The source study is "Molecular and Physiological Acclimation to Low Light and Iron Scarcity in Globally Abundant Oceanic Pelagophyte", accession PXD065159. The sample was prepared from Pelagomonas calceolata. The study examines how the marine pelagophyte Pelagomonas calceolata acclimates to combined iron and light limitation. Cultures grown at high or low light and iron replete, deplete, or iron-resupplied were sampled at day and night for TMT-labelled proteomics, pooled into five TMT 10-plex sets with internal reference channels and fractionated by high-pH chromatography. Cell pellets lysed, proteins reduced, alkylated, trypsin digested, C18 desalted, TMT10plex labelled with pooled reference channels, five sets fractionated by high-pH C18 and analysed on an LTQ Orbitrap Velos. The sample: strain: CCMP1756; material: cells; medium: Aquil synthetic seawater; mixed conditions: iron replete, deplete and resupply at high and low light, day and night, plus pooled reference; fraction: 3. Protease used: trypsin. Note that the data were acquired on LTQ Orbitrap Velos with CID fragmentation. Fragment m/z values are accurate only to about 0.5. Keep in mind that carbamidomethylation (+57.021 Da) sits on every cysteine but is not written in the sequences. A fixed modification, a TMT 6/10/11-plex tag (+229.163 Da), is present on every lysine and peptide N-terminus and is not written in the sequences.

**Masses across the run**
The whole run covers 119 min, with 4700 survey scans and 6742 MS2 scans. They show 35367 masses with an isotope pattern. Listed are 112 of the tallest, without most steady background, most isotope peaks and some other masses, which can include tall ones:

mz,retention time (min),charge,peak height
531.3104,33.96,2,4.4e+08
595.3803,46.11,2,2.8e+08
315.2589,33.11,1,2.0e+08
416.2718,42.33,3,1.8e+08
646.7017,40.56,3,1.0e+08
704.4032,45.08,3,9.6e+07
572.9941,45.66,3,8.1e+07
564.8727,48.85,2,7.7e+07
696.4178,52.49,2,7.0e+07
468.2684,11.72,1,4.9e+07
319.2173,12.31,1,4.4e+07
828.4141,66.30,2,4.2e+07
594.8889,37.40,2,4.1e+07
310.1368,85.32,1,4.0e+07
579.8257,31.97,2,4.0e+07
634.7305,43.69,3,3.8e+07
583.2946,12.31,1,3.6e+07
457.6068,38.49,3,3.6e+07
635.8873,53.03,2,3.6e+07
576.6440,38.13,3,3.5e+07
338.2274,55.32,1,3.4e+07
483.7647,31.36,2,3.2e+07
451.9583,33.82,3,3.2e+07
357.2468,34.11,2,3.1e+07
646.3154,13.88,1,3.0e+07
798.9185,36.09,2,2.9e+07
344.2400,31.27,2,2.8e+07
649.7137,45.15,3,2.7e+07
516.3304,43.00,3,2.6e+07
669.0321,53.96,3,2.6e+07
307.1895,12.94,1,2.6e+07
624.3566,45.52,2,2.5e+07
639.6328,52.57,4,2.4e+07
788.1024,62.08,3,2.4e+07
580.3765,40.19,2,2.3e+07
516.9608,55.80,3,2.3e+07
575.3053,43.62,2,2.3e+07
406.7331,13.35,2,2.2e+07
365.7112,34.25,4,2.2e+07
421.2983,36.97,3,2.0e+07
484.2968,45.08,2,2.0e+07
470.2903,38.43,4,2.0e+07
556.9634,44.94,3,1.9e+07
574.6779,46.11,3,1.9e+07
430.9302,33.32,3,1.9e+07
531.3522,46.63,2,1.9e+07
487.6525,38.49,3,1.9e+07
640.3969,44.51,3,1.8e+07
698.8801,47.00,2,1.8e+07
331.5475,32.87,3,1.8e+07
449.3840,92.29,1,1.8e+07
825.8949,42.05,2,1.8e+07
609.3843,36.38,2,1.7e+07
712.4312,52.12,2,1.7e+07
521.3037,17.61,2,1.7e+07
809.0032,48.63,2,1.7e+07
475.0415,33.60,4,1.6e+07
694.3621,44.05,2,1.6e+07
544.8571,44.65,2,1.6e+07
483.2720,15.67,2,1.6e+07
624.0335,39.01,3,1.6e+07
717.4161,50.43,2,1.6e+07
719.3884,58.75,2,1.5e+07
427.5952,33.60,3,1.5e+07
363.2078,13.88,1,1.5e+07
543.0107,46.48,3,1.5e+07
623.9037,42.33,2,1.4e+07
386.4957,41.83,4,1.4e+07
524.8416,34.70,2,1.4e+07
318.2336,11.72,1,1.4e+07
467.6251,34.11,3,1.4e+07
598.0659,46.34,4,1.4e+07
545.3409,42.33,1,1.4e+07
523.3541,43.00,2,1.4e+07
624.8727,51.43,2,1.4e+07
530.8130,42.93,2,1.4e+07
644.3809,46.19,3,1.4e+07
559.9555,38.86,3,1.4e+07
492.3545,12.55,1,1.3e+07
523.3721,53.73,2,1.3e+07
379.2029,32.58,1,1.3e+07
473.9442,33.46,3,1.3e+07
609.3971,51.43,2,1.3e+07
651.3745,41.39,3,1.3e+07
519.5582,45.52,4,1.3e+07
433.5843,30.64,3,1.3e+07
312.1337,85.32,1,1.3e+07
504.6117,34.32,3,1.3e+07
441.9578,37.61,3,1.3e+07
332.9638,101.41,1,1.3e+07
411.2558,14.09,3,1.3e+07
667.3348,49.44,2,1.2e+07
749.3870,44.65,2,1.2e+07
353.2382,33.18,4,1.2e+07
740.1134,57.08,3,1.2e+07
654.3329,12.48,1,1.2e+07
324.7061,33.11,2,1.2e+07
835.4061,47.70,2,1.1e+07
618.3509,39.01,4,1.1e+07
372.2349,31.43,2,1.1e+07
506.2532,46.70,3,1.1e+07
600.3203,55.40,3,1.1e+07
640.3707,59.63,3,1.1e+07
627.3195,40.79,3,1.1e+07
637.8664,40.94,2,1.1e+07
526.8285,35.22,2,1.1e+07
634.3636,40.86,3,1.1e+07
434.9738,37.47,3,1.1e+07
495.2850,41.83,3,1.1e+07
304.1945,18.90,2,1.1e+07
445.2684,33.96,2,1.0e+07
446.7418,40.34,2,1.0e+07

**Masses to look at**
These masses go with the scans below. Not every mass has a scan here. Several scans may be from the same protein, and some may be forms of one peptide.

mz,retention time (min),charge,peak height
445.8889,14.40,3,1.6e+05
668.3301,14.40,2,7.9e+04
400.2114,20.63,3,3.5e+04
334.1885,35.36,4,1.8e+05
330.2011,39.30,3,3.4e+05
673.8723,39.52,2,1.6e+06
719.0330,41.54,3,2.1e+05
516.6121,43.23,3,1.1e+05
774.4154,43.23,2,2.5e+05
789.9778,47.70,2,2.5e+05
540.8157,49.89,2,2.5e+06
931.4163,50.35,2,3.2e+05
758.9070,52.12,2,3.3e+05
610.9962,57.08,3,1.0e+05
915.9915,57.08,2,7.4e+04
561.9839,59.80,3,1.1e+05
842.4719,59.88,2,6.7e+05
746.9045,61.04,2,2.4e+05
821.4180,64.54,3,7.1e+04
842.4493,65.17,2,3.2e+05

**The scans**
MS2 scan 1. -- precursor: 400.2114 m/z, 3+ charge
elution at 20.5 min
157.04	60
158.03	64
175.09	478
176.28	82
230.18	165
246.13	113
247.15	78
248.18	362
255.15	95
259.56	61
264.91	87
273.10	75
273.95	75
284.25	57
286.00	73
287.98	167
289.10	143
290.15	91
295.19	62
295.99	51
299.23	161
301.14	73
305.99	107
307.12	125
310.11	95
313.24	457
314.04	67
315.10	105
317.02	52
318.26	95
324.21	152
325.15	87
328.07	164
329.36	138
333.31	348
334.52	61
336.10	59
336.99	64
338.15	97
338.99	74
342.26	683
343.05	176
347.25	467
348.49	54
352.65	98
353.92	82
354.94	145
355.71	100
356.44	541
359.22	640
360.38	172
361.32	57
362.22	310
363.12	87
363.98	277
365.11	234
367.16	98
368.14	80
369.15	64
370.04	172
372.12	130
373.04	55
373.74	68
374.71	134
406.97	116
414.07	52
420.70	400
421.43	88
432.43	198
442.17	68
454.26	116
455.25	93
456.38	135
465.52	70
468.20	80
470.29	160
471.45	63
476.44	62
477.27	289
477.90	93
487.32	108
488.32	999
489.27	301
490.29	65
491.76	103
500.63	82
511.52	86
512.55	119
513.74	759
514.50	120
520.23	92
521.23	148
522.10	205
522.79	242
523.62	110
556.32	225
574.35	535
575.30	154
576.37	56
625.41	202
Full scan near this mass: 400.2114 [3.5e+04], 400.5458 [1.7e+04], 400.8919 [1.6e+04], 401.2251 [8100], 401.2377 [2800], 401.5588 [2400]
Peptide matches: {"CPSHELAR": "almost certain"}
Protein: Threonylcarbamoyl-AMP synthase (PCAL00307_LOCUS17771, A0A7S4EBV9)
Annotated peaks:
  175.09 y1
  246.13 y2
  313.24 y5²⁺
  356.44 b4²⁺
  359.22 y3
  360.38 y3+i
  362.22 a1
  420.70 b5²⁺
  477.27 b6²⁺
  487.32 b2
  488.32 y4
  489.27 y4+i
  556.32 b3-H2O
  574.35 b3
  575.30 b3+i
  625.41 y5

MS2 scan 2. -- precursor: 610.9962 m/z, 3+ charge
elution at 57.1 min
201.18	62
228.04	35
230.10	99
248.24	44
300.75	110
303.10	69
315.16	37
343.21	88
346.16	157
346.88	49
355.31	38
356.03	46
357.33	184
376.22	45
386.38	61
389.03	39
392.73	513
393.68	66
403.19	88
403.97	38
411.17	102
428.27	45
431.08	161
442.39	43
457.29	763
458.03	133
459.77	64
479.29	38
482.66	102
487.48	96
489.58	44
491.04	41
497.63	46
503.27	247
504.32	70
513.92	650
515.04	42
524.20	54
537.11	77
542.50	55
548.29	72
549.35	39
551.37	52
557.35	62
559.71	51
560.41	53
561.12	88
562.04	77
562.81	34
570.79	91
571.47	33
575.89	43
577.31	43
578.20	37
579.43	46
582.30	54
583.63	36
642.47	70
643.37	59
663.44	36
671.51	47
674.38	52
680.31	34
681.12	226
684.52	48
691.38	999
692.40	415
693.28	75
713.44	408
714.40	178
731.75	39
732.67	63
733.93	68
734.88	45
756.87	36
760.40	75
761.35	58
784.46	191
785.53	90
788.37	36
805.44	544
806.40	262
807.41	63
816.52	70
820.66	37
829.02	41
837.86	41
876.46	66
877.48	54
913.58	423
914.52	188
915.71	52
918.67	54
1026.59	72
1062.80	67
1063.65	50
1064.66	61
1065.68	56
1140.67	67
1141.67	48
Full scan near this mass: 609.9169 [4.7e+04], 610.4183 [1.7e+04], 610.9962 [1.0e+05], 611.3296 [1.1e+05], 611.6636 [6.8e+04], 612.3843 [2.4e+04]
Peptide matches: {"AAMPIAELNPYQQR": "almost certain"}
Protein: Replication protein A subunit (PECAL_4P06070, A0A8J2SMX7)
Annotated peaks:
  300.75 b4²⁺
  303.10 y2
  346.16 y5²⁺
  357.33 b5²⁺
  392.73 b6²⁺
  403.19 y6²⁺
  457.29 b7²⁺
  459.77 y7²⁺
  503.27 b3
  504.32 b3+i
  513.92 b8²⁺
  570.79 b9²⁺
  577.31 y4-NH3
  582.30 b4-H2O
  674.38 y5-NH3
  691.38 y5
  692.40 y5+i
  713.44 b5
  714.40 b5+i
  784.46 b6
  785.53 b6+i
  788.37 y6-NH3
  805.44 y6
  806.40 y6+i
  913.58 b7
  914.52 b7+i
  1026.59 b8
  1140.67 b9
  1141.67 b9+i

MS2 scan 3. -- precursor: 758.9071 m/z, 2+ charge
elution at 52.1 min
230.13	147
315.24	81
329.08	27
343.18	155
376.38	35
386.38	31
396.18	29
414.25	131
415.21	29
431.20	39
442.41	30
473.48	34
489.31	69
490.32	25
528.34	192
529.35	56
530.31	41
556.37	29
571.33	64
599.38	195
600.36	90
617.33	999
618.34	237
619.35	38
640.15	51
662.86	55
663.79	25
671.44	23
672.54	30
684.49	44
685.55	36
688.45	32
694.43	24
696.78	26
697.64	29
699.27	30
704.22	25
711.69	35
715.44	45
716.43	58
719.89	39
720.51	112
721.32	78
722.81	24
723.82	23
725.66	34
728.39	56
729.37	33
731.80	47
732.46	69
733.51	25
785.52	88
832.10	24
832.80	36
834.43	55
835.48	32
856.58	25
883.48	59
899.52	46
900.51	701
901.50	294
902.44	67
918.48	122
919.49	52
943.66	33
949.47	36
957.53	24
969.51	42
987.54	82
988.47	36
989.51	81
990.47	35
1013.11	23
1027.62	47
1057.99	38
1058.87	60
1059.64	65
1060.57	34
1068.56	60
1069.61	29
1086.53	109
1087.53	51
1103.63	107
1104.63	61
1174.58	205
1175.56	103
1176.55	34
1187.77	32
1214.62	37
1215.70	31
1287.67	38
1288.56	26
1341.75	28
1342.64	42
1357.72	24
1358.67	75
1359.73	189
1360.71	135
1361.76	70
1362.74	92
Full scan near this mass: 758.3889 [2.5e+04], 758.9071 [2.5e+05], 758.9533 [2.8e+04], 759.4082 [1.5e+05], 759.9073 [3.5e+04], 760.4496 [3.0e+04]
Peptide matches: {"LANAWDSVQQR": "almost certain"}
Protein: Tim44-like domain-containing protein (PCAL00307_LOCUS17523, A0A7S4EBQ1)
Annotated peaks:
  315.24 a1
  343.18 b1
  386.38 a2
  414.25 b2 or y3-NH3
  431.20 y3
  528.34 b3
  529.35 b3+i
  530.31 y4
  571.33 a4
  599.38 b4
  617.33 y5
  618.34 y5+i
  715.44 y6-NH3
  732.46 y6
  733.51 y6+i
  785.52 b5
  883.48 b6-NH3
  900.51 b6
  901.50 b6+i
  918.48 y7
  919.49 y7+i
  969.51 b7-H2O
  987.54 b7
  988.47 b7+i
  989.51 y8
  990.47 y8+i
  1068.56 b8-H2O
  1086.53 b8 or y9-NH3
  1103.63 y9
  1104.63 y9+i
  1174.58 y10
  1175.56 y10+i
  1214.62 b9
  1215.70 b9+i
  1342.64 b10

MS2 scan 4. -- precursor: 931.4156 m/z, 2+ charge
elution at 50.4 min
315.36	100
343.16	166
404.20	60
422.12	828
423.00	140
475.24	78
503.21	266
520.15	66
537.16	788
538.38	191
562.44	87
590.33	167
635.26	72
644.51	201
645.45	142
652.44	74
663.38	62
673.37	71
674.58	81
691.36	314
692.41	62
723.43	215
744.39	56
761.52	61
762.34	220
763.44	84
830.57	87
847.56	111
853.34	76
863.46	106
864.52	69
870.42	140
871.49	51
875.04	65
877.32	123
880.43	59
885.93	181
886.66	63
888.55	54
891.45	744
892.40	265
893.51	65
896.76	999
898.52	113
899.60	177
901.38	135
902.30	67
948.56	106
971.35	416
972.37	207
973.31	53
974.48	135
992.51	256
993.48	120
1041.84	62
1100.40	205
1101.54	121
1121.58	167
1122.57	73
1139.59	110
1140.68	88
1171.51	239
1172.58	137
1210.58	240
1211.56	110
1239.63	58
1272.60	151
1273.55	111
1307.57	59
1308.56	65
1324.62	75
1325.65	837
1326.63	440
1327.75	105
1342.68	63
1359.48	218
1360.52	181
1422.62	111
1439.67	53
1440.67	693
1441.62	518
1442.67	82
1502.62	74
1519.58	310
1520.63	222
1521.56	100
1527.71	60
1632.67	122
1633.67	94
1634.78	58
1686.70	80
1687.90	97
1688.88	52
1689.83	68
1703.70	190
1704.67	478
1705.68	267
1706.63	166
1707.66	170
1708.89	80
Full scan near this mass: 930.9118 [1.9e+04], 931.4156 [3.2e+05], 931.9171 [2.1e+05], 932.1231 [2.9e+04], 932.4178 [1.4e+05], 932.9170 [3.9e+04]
Peptide matches: {"LCSTAETFADDSCR": "almost certain"}
Protein: PA domain-containing protein (PECAL_5P25840, A0A8J2T0X1)
Annotated peaks:
  315.36 a1
  343.16 b1
  404.20 y3-H2O
  422.12 y3
  423.00 y3+i
  475.24 a2
  503.21 b2
  520.15 y4-NH3
  537.16 y4
  562.44 a3
  590.33 b3
  635.26 y5-NH3
  663.38 a4
  673.37 b4-H2O
  691.36 b4
  692.41 b4+i
  744.39 b5-H2O
  762.34 b5
  763.44 b5+i
  853.34 y7-NH3
  863.46 a6
  870.42 y7
  871.49 y7+i
  891.45 b6
  892.40 b6+i
  971.35 y8
  972.37 y8+i
  974.48 b7-H2O
  992.51 b7
  993.48 b7+i
  1100.40 y9
  1101.54 y9+i
  1121.58 b8-H2O
  1139.59 b8
  1140.68 b8+i
  1171.51 y10
  1172.58 y10+i
  1210.58 b9
  1211.56 b9+i
  1272.60 y11
  1273.55 y11+i
  1307.57 b10-H2O
  1308.56 b10-NH3
  1325.65 b10
  1326.63 b10+i
  1359.48 y12
  1360.52 y12+i
  1422.62 b11-H2O
  1440.67 b11
  1441.62 b11+i
  1502.62 y13-NH3
  1519.58 y13
  1520.63 y13+i
  1527.71 b12

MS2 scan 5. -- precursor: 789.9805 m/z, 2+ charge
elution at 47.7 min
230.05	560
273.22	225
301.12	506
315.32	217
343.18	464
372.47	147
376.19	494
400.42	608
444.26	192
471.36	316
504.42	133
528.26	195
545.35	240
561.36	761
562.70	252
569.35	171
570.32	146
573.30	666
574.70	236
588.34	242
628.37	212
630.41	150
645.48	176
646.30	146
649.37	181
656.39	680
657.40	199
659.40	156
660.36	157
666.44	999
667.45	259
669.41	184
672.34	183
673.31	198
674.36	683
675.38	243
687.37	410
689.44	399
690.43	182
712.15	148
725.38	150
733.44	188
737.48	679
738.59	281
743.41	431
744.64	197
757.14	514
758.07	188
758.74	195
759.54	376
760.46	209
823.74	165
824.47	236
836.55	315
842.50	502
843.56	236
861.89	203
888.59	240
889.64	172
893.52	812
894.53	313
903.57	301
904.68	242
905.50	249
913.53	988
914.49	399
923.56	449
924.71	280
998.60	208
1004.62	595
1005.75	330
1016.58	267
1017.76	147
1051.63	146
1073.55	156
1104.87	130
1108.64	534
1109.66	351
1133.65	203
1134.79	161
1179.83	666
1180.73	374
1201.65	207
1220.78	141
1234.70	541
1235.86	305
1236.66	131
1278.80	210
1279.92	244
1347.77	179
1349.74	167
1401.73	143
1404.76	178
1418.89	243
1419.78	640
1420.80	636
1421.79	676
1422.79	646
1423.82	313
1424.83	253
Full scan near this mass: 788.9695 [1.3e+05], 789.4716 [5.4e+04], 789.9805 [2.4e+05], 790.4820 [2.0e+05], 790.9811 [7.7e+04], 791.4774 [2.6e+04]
Peptide matches: {"AVAGQSVAPPIIAR": "almost certain"}
Protein: BRO1 domain-containing protein (PCAL00307_LOCUS14347, A0A7S4A000)
Annotated peaks:
  273.22 a1
  301.12 b1
  400.42 b2
  471.36 b3
  528.26 b4
  569.35 y5
  628.37 a5
  649.37 y6-NH3
  656.39 b5
  657.40 b5+i
  666.44 y6
  667.45 y6+i
  725.38 b6-H2O
  737.48 y7
  738.59 y7+i
  743.41 b6
  824.47 b7-H2O
  836.55 y8
  842.50 b7
  843.56 b7+i
  913.53 b8
  914.49 b8+i
  923.56 y9
  924.71 y9+i
  1051.63 y10
  1108.64 y11
  1109.66 y11+i
  1179.83 y12
  1180.73 y12+i
  1220.78 b11
  1278.80 y13
  1404.76 b13

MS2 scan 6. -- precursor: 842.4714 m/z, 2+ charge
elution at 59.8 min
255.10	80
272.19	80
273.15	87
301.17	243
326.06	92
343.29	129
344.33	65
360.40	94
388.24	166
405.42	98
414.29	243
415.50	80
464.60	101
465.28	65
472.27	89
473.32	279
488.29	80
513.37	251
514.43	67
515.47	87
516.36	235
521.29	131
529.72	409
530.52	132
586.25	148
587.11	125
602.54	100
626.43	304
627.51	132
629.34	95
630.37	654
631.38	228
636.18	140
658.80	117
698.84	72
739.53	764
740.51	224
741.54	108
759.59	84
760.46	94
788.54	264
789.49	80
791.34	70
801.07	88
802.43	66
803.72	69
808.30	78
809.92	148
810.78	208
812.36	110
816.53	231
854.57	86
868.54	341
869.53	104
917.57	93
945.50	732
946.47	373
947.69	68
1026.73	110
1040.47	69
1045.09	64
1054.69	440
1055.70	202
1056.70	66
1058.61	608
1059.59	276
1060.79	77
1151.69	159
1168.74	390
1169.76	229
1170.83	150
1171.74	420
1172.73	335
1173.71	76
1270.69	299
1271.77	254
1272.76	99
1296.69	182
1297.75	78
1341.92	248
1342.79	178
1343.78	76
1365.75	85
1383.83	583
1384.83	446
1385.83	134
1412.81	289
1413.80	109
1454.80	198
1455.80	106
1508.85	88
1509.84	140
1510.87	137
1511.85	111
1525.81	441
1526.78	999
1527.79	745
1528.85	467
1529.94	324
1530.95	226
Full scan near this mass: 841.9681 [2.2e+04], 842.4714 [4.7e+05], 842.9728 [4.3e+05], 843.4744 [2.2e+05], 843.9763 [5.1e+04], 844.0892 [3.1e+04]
Peptide matches: {"ASQNWELLVAAPR": "almost certain"}
Protein: Uncharacterized protein (PCAL00307_LOCUS22288, A0A7S4EDU7)
Annotated peaks:
  272.19 y2
  301.17 b1
  343.29 y3
  388.24 b2
  414.29 y4
  488.29 a3
  513.37 y5
  514.43 y5+i
  516.36 b3
  626.43 y6
  627.51 y6+i
  630.37 b4
  631.38 b4+i
  739.53 y7
  740.51 y7+i
  788.54 a5
  816.53 b5
  868.54 y8
  869.53 y8+i
  945.50 b6
  946.47 b6+i
  1040.47 b7-H2O
  1054.69 y9
  1055.70 y9+i
  1058.61 b7
  1059.59 b7+i
  1151.69 y10-NH3
  1168.74 y10
  1169.76 y10+i
  1171.74 b8
  1172.73 b8+i
  1270.69 b9
  1271.77 b9+i
  1296.69 y11
  1297.75 y11+i
  1341.92 b10
  1342.79 b10+i
  1365.75 y12-H2O
  1383.83 y12
  1384.83 y12+i
  1412.81 b11
  1413.80 b11+i
  1509.84 b12
  1510.87 b12+i

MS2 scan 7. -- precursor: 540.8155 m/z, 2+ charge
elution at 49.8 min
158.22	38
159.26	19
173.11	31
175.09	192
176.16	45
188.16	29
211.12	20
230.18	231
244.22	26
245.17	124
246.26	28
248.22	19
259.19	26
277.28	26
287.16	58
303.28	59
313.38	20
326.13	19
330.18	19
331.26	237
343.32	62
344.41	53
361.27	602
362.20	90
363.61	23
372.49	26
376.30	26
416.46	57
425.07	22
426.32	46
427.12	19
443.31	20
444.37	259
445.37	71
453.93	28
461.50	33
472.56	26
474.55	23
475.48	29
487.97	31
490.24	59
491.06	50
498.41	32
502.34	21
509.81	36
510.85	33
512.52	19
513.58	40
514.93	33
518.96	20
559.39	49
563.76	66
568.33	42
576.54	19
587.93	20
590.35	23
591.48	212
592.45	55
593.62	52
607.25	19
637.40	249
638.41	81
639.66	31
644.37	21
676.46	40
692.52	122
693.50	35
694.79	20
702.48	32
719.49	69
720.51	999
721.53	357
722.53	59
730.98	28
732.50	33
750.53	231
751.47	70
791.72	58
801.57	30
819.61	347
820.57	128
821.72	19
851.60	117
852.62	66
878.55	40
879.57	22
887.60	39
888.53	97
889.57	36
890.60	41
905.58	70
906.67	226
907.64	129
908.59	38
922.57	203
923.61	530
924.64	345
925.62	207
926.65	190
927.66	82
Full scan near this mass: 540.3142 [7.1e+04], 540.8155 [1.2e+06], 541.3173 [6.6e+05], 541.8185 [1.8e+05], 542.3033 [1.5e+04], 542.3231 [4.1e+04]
Peptide matches: {"TIFEVSR": "almost certain"}
Protein: GMP phosphodiesterase delta subunit domain-containing protein (PCAL00307_LOCUS4062, A0A7S3ZNI3)
Annotated peaks:
  158.22 y1-NH3
  175.09 y1
  244.22 y2-H2O
  245.17 y2-NH3
  303.28 a1
  331.26 b1
  343.32 y3-H2O
  361.27 y3
  362.20 y3+i
  416.46 a2
  426.32 b2-H2O
  444.37 b2
  445.37 b2+i
  490.24 y4
  591.48 b3
  592.45 b3+i
  637.40 y5
  638.41 y5+i
  692.52 a4
  702.48 b4-H2O
  720.51 b4
  721.53 b4+i
  732.50 y6-H2O
  750.53 y6
  751.47 y6+i
  801.57 b5-H2O
  819.61 b5
  820.57 b5+i
  888.53 b6-H2O
  889.57 b6-H2O+i
  906.67 b6
  907.64 b6+i

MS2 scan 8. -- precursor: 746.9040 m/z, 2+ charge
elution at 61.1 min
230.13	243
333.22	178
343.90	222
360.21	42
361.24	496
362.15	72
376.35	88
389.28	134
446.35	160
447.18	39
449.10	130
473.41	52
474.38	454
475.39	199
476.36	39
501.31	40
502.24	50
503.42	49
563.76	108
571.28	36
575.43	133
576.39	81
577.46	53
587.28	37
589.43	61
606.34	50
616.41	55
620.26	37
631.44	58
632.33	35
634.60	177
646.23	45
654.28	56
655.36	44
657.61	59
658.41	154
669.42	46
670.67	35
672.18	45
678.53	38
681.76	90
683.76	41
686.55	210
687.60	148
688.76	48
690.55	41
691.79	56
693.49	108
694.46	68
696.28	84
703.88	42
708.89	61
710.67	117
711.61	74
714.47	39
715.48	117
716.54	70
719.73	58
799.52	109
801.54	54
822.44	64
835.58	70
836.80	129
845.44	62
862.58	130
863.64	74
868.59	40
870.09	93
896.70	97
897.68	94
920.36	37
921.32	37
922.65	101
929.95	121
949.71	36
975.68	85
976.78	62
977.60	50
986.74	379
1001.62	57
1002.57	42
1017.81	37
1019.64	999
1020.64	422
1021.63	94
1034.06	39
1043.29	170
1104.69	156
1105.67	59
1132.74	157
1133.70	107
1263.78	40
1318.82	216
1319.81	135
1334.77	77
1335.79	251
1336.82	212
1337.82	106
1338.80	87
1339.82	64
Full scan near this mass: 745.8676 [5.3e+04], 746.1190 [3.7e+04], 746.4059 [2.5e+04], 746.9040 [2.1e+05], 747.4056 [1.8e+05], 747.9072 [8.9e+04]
Peptide matches: {"MIPSGFIEVDR": "almost certain"}
Protein: Plastid lipid-associated protein/fibrillin conserved domain-containing protein (PECAL_1P13690, A0A8J2WQP0)
Annotated peaks:
  333.22 a1
  361.24 b1
  362.15 b1+i
  389.28 y3
  446.35 a2
  474.38 b2
  475.39 b2+i
  631.44 y5
  658.41 b4
  715.48 b5
  716.54 b5+i
  835.58 y7
  862.58 b6
  863.64 b6+i
  922.65 y8
  975.68 b7
  976.78 b7+i
  1001.62 y9-H2O
  1019.64 y9
  1020.64 y9+i
  1104.69 b8
  1105.67 b8+i
  1132.74 y10
  1133.70 y10+i
  1318.82 b10
  1319.81 b10+i

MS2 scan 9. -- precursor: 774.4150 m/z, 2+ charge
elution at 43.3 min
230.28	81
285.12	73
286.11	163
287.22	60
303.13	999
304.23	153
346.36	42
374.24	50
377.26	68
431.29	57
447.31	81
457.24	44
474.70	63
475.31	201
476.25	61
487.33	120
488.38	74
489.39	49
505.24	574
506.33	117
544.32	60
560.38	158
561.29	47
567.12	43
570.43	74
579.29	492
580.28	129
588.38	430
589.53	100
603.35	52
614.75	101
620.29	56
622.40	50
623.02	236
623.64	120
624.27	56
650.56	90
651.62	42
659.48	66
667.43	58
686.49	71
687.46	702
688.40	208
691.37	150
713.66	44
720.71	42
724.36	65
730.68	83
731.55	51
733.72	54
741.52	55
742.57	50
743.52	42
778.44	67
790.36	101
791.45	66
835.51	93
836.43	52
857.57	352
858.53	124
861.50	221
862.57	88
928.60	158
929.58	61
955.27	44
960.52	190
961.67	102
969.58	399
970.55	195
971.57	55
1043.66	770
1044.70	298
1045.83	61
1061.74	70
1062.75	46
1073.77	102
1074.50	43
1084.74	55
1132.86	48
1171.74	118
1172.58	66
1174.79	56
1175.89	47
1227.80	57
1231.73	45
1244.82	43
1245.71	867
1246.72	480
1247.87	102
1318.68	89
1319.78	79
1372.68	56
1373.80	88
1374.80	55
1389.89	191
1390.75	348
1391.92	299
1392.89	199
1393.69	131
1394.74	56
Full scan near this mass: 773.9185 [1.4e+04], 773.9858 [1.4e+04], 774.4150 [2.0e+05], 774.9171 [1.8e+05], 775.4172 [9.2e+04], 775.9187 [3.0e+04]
Peptide matches: {"GSTIVAVADSDQR": "almost certain"}
Protein: Gfo/Idh/MocA-like oxidoreductase N-terminal domain-containing protein (PECAL_3P16000, A0A8J2SEZ9)
Annotated peaks:
  285.12 y2-H2O
  286.11 y2-NH3
  287.22 b1
  303.13 y2
  374.24 b2
  431.29 y8²⁺
  447.31 a3
  457.24 b3-H2O
  475.31 b3
  476.25 b3+i
  487.33 y4-H2O
  505.24 y4
  506.33 y4+i
  560.38 a4
  570.43 b4-H2O
  588.38 b4
  589.53 b4+i
  603.35 y5-NH3
  620.29 y5
  659.48 a5
  687.46 b5
  688.40 b5+i
  691.37 y6
  790.36 y7
  791.45 y7+i
  857.57 b7
  858.53 b7+i
  861.50 y8
  862.57 y8+i
  928.60 b8
  929.58 b8+i
  960.52 y9
  961.67 y9+i
  1043.66 b9
  1044.70 b9+i
  1174.79 y11
  1175.89 y11+i
  1227.80 b11-H2O
  1245.71 b11
  1246.72 b11+i
  1373.80 b12
  1374.80 b12+i

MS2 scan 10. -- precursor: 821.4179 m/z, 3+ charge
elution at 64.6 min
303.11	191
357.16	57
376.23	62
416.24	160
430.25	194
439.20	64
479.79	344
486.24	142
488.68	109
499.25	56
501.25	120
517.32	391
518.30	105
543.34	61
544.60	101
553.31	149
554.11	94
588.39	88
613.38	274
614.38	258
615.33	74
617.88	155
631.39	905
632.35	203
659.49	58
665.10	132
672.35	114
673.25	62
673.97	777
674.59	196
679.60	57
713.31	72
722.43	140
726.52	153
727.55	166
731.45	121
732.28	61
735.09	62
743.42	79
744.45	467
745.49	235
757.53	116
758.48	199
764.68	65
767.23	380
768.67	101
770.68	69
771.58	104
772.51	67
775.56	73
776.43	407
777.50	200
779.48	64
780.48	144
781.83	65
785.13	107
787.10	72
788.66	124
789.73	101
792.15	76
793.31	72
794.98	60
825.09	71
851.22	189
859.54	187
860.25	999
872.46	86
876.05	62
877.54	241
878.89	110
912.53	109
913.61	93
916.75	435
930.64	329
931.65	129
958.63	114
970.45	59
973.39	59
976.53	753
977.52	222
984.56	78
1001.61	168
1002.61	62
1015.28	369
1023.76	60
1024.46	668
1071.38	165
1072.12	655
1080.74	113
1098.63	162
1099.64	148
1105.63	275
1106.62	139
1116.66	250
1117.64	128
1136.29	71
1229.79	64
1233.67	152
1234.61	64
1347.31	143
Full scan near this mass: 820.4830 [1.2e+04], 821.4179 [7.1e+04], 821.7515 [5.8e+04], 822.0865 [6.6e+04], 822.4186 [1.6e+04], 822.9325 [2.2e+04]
Peptide matches: {"AEASGMTVEQLDADALNTIQR": "almost certain"}
Protein: VASt domain-containing protein (PECAL_2P06320, A0A8J2WVQ9)
Annotated peaks:
  303.11 y2
  416.24 y3
  430.25 b2
  499.25 y4-H2O
  501.25 b3
  517.32 y4
  518.30 y4+i
  588.39 b4
  613.38 y5-H2O
  631.39 y5
  632.35 y5+i
  665.10 b11-H2O²⁺
  673.97 b11²⁺
  679.60 y12²⁺
  722.43 b12-H2O²⁺
  726.52 y6-H2O
  731.45 b12²⁺
  744.45 y6
  745.49 y6+i
  767.23 b13²⁺
  776.43 b6
  777.50 b6+i
  860.25 b15²⁺
  877.54 b7
  912.53 y8-H2O
  916.75 b16²⁺
  930.64 y8
  931.65 y8+i
  958.63 b8-H2O
  976.53 b8
  977.52 b8+i
  984.56 y9-NH3
  1001.61 y9
  1002.61 y9+i
  1015.28 b18-H2O²⁺
  1024.46 b18²⁺
  1080.74 b19²⁺
  1098.63 y10-H2O
  1105.63 b9
  1106.62 b9+i
  1116.66 y10
  1117.64 y10+i
  1229.79 y11
  1233.67 b10
  1234.61 b10+i

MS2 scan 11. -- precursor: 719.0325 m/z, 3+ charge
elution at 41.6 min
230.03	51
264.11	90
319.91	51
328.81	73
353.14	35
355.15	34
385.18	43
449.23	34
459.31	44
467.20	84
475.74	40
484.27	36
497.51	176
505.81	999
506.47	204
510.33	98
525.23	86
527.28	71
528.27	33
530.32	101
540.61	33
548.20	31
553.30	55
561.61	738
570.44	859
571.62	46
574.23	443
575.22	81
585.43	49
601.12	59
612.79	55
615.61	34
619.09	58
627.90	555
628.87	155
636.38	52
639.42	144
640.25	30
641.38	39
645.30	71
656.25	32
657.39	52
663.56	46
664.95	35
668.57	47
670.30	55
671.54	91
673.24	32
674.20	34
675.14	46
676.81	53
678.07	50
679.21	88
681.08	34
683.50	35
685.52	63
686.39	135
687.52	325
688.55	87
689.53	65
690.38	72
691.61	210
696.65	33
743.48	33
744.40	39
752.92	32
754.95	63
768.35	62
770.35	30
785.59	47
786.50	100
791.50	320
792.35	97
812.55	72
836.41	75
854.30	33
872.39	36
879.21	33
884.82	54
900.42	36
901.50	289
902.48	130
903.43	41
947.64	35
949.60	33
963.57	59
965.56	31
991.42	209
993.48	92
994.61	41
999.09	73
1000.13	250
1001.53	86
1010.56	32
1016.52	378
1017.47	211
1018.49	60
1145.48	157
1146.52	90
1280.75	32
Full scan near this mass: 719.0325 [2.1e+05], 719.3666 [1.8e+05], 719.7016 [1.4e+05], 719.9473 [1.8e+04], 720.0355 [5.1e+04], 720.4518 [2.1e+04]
Peptide matches: {"SAADIVDDEPQEEPVRR": "almost certain"}
Protein: WW domain-containing protein (PECAL_6P18170, A0A8J2X4E7)
Annotated peaks:
  264.11 y4²⁺
  459.31 b3
  505.81 y8²⁺
  510.33 y4-NH3
  527.28 y4
  528.27 y4+i
  570.44 y9²⁺
  574.23 b4
  575.22 b4+i
  627.90 y10²⁺
  639.42 y5-NH3
  640.25 y5-NH3+i
  656.25 y5
  685.52 y11²⁺
  687.52 b5
  688.55 b5+i
  786.50 b6
  791.50 y13²⁺
  901.50 b7
  902.48 b7+i
  991.42 b16²⁺
  993.48 y8-NH3
  994.61 y8-NH3+i
  1010.56 y8
  1016.52 b8
  1017.47 b8+i
  1145.48 b9
  1146.52 b9+i

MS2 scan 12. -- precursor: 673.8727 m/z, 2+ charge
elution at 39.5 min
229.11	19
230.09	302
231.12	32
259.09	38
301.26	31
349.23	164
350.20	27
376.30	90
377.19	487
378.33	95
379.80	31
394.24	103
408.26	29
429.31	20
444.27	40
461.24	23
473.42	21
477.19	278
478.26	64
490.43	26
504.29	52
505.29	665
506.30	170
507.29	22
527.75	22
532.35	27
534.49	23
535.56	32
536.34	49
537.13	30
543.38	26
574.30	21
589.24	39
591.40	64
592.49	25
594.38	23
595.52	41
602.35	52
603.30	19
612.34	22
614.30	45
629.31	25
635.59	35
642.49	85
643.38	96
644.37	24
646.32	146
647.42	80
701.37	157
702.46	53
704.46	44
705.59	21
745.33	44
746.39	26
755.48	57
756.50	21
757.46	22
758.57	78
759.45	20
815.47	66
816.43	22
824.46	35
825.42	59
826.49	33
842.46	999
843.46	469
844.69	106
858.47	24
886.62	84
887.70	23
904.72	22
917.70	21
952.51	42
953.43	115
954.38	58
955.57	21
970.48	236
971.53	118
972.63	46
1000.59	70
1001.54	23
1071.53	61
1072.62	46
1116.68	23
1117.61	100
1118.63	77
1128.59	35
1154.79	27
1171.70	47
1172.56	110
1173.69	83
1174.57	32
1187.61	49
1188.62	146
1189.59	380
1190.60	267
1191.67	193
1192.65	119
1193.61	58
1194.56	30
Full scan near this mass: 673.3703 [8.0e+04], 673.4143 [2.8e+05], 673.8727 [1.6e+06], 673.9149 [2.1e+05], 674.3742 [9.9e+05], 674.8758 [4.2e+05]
Peptide matches: {"FQPVGGANATR": "almost certain"}
Protein: Replication protein A subunit (PECAL_4P06070, A0A8J2SMX7)
Annotated peaks:
  259.09 y2-NH3
  349.23 a1
  377.19 b1
  378.33 b1+i
  461.24 y4
  477.19 a2
  505.29 b2
  506.30 b2+i
  532.35 y5
  574.30 a3
  589.24 y6
  602.35 b3
  603.30 b3+i
  629.31 y7-NH3
  646.32 y7
  647.42 y7+i
  701.37 b4
  702.46 b4+i
  745.33 y8
  746.39 y8+i
  815.47 b6
  816.43 b6+i
  824.46 y9-H2O
  825.42 y9-NH3
  826.49 y9-NH3+i
  842.46 y9
  843.46 y9+i
  858.47 a7
  886.62 b7
  887.70 b7+i
  952.51 y10-H2O
  953.43 y10-NH3
  954.38 y10-NH3+i
  970.48 y10
  971.53 y10+i
  1000.59 b8
  1001.54 b8+i
  1071.53 b9
  1072.62 b9+i
  1172.56 b10
  1173.69 b10+i

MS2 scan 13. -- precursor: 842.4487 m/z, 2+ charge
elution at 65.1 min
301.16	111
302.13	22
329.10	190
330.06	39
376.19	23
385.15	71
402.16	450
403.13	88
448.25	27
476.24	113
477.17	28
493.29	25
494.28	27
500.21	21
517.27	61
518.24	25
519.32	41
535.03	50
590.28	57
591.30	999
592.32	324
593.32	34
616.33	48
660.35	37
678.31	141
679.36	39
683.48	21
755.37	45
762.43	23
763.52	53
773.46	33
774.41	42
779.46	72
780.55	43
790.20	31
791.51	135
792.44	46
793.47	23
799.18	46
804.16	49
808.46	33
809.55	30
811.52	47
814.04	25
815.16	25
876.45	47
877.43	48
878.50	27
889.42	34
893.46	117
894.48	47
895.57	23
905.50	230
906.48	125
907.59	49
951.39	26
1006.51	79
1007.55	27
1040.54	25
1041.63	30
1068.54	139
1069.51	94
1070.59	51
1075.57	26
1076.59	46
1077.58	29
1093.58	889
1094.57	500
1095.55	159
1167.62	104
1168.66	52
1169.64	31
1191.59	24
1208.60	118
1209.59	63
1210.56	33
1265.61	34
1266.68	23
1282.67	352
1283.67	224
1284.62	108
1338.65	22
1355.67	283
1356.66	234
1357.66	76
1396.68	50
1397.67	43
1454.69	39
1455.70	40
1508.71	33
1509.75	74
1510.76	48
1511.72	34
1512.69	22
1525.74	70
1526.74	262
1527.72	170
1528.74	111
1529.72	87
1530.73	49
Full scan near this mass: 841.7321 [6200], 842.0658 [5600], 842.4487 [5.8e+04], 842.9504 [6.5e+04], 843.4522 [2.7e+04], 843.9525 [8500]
Peptide matches: {"VFDSLNYVDNLR": "almost certain"}
Protein: Pyruvate carboxylase (PCAL00307_LOCUS16848, A0A7S4A250)
Annotated peaks:
  301.16 a1
  329.10 b1
  402.16 y3
  403.13 y3+i
  448.25 a2
  476.24 b2
  477.17 b2+i
  500.21 y4-NH3
  517.27 y4
  518.24 y4+i
  591.30 b3
  592.32 b3+i
  616.33 y5
  660.35 b4-H2O
  678.31 b4 or y11²⁺
  762.43 y6-NH3
  763.52 a5
  773.46 b5-H2O
  779.46 y6
  780.55 y6+i
  791.51 b5
  792.44 b5+i
  876.45 y7-NH3
  893.46 y7
  894.48 y7+i
  905.50 b6
  906.48 b6+i
  1006.51 y8
  1007.55 y8+i
  1040.54 a7
  1068.54 b7
  1069.51 b7+i
  1075.57 y9-H2O
  1076.59 y9-NH3
  1077.58 y9-NH3+i
  1093.58 y9
  1094.57 y9+i
  1167.62 b8
  1168.66 b8+i
  1191.59 y10-NH3
  1208.60 y10
  1209.59 y10+i
  1265.61 b9-NH3
  1266.68 b9-NH3+i
  1282.67 b9
  1283.67 b9+i
  1338.65 y11-NH3
  1355.67 y11
  1356.66 y11+i
  1396.68 b10
  1397.67 b10+i
  1509.75 b11
  1510.76 b11+i

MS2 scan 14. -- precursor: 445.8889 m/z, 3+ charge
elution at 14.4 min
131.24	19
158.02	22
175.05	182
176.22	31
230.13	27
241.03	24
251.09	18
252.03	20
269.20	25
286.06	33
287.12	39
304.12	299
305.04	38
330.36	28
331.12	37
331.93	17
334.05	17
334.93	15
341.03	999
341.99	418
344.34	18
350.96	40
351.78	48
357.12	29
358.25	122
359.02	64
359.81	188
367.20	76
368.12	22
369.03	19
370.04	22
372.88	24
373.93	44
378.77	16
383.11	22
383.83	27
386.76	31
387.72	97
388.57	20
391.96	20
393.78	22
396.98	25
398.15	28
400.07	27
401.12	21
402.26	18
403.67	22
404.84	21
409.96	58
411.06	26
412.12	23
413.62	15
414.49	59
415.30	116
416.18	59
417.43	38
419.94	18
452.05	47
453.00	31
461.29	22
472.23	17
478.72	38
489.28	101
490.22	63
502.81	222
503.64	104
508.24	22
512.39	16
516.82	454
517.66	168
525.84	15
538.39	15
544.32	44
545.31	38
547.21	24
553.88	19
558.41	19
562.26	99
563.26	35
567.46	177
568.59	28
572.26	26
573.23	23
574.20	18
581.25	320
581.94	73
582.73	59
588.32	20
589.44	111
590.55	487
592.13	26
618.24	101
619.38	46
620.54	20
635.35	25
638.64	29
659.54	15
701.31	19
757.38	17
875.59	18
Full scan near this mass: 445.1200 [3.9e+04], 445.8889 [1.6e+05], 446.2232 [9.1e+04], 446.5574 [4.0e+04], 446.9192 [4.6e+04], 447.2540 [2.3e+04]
Peptide matches: {"QMEREEER": "highly likely"}
Protein: WW domain-containing protein (PECAL_4P19930, A0A8J2X074)
Annotated peaks:
  175.05 y1
  287.12 y2-NH3
  304.12 y2
  358.25 b1
  359.81 y5²⁺
  387.72 b4²⁺
  415.30 y6-H2O²⁺ or y3-H2O
  461.29 a2
  489.28 b2
  516.82 b6²⁺
  562.26 y4
  563.26 y4+i
  581.25 b7²⁺
  618.24 b3
  619.38 b3+i

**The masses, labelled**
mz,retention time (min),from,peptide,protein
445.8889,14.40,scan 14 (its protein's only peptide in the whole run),QMEREEER,WW domain-containing protein (A0A8J2X074) (rests on one peptide)
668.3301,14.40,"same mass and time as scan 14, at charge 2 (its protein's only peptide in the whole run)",QMEREEER,WW domain-containing protein (A0A8J2X074) (rests on one peptide)
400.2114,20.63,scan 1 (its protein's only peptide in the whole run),CPSHELAR,Threonylcarbamoyl-AMP synthase (A0A7S4EBV9) (rests on one peptide)
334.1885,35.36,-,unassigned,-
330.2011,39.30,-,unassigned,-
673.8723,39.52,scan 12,FQPVGGANATR,Replication protein A subunit (A0A8J2SMX7)
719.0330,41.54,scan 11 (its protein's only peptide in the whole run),SAADIVDDEPQEEPVRR,WW domain-containing protein (A0A8J2X4E7) (rests on one peptide)
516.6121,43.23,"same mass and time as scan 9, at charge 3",GSTIVAVADSDQR,Gfo/Idh/MocA-like oxidoreductase N-terminal domain-containing protein (A0A8J2SEZ9)
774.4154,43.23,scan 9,GSTIVAVADSDQR,Gfo/Idh/MocA-like oxidoreductase N-terminal domain-containing protein (A0A8J2SEZ9)
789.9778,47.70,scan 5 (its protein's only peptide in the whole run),AVAGQSVAPPIIAR,BRO1 domain-containing protein (A0A7S4A000) (rests on one peptide)
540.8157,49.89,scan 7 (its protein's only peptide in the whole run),TIFEVSR,GMP phosphodiesterase delta subunit domain-containing protein (A0A7S3ZNI3) (rests on one peptide)
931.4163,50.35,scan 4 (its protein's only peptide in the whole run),LCSTAETFADDSCR,PA domain-containing protein (A0A8J2T0X1) (rests on one peptide)
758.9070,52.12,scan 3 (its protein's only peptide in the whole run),LANAWDSVQQR,Tim44-like domain-containing protein (A0A7S4EBQ1) (rests on one peptide)
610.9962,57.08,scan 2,AAMPIAELNPYQQR,Replication protein A subunit (A0A8J2SMX7)
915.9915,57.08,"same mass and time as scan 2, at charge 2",AAMPIAELNPYQQR,Replication protein A subunit (A0A8J2SMX7)
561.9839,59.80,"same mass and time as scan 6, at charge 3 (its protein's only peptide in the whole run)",ASQNWELLVAAPR,Uncharacterized protein (A0A7S4EDU7) (rests on one peptide)
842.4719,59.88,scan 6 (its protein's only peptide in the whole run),ASQNWELLVAAPR,Uncharacterized protein (A0A7S4EDU7) (rests on one peptide)
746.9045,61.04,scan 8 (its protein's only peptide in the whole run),MIPSGFIEVDR,Plastid lipid-associated protein/fibrillin conserved domain-containing protein (A0A8J2WQP0) (rests on one peptide)
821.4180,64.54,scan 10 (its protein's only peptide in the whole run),AEASGMTVEQLDADALNTIQR,VASt domain-containing protein (A0A8J2WVQ9) (rests on one peptide)
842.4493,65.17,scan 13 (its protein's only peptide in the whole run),VFDSLNYVDNLR,Pyruvate carboxylase (A0A7S4A250) (rests on one peptide)

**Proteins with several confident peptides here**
- Scans 2 and 12: 2 peptides of Replication protein A subunit (PECAL_4P06070, A0A8J2SMX7). These scans cover residues 32-42 and 159-172 of its 600 residues.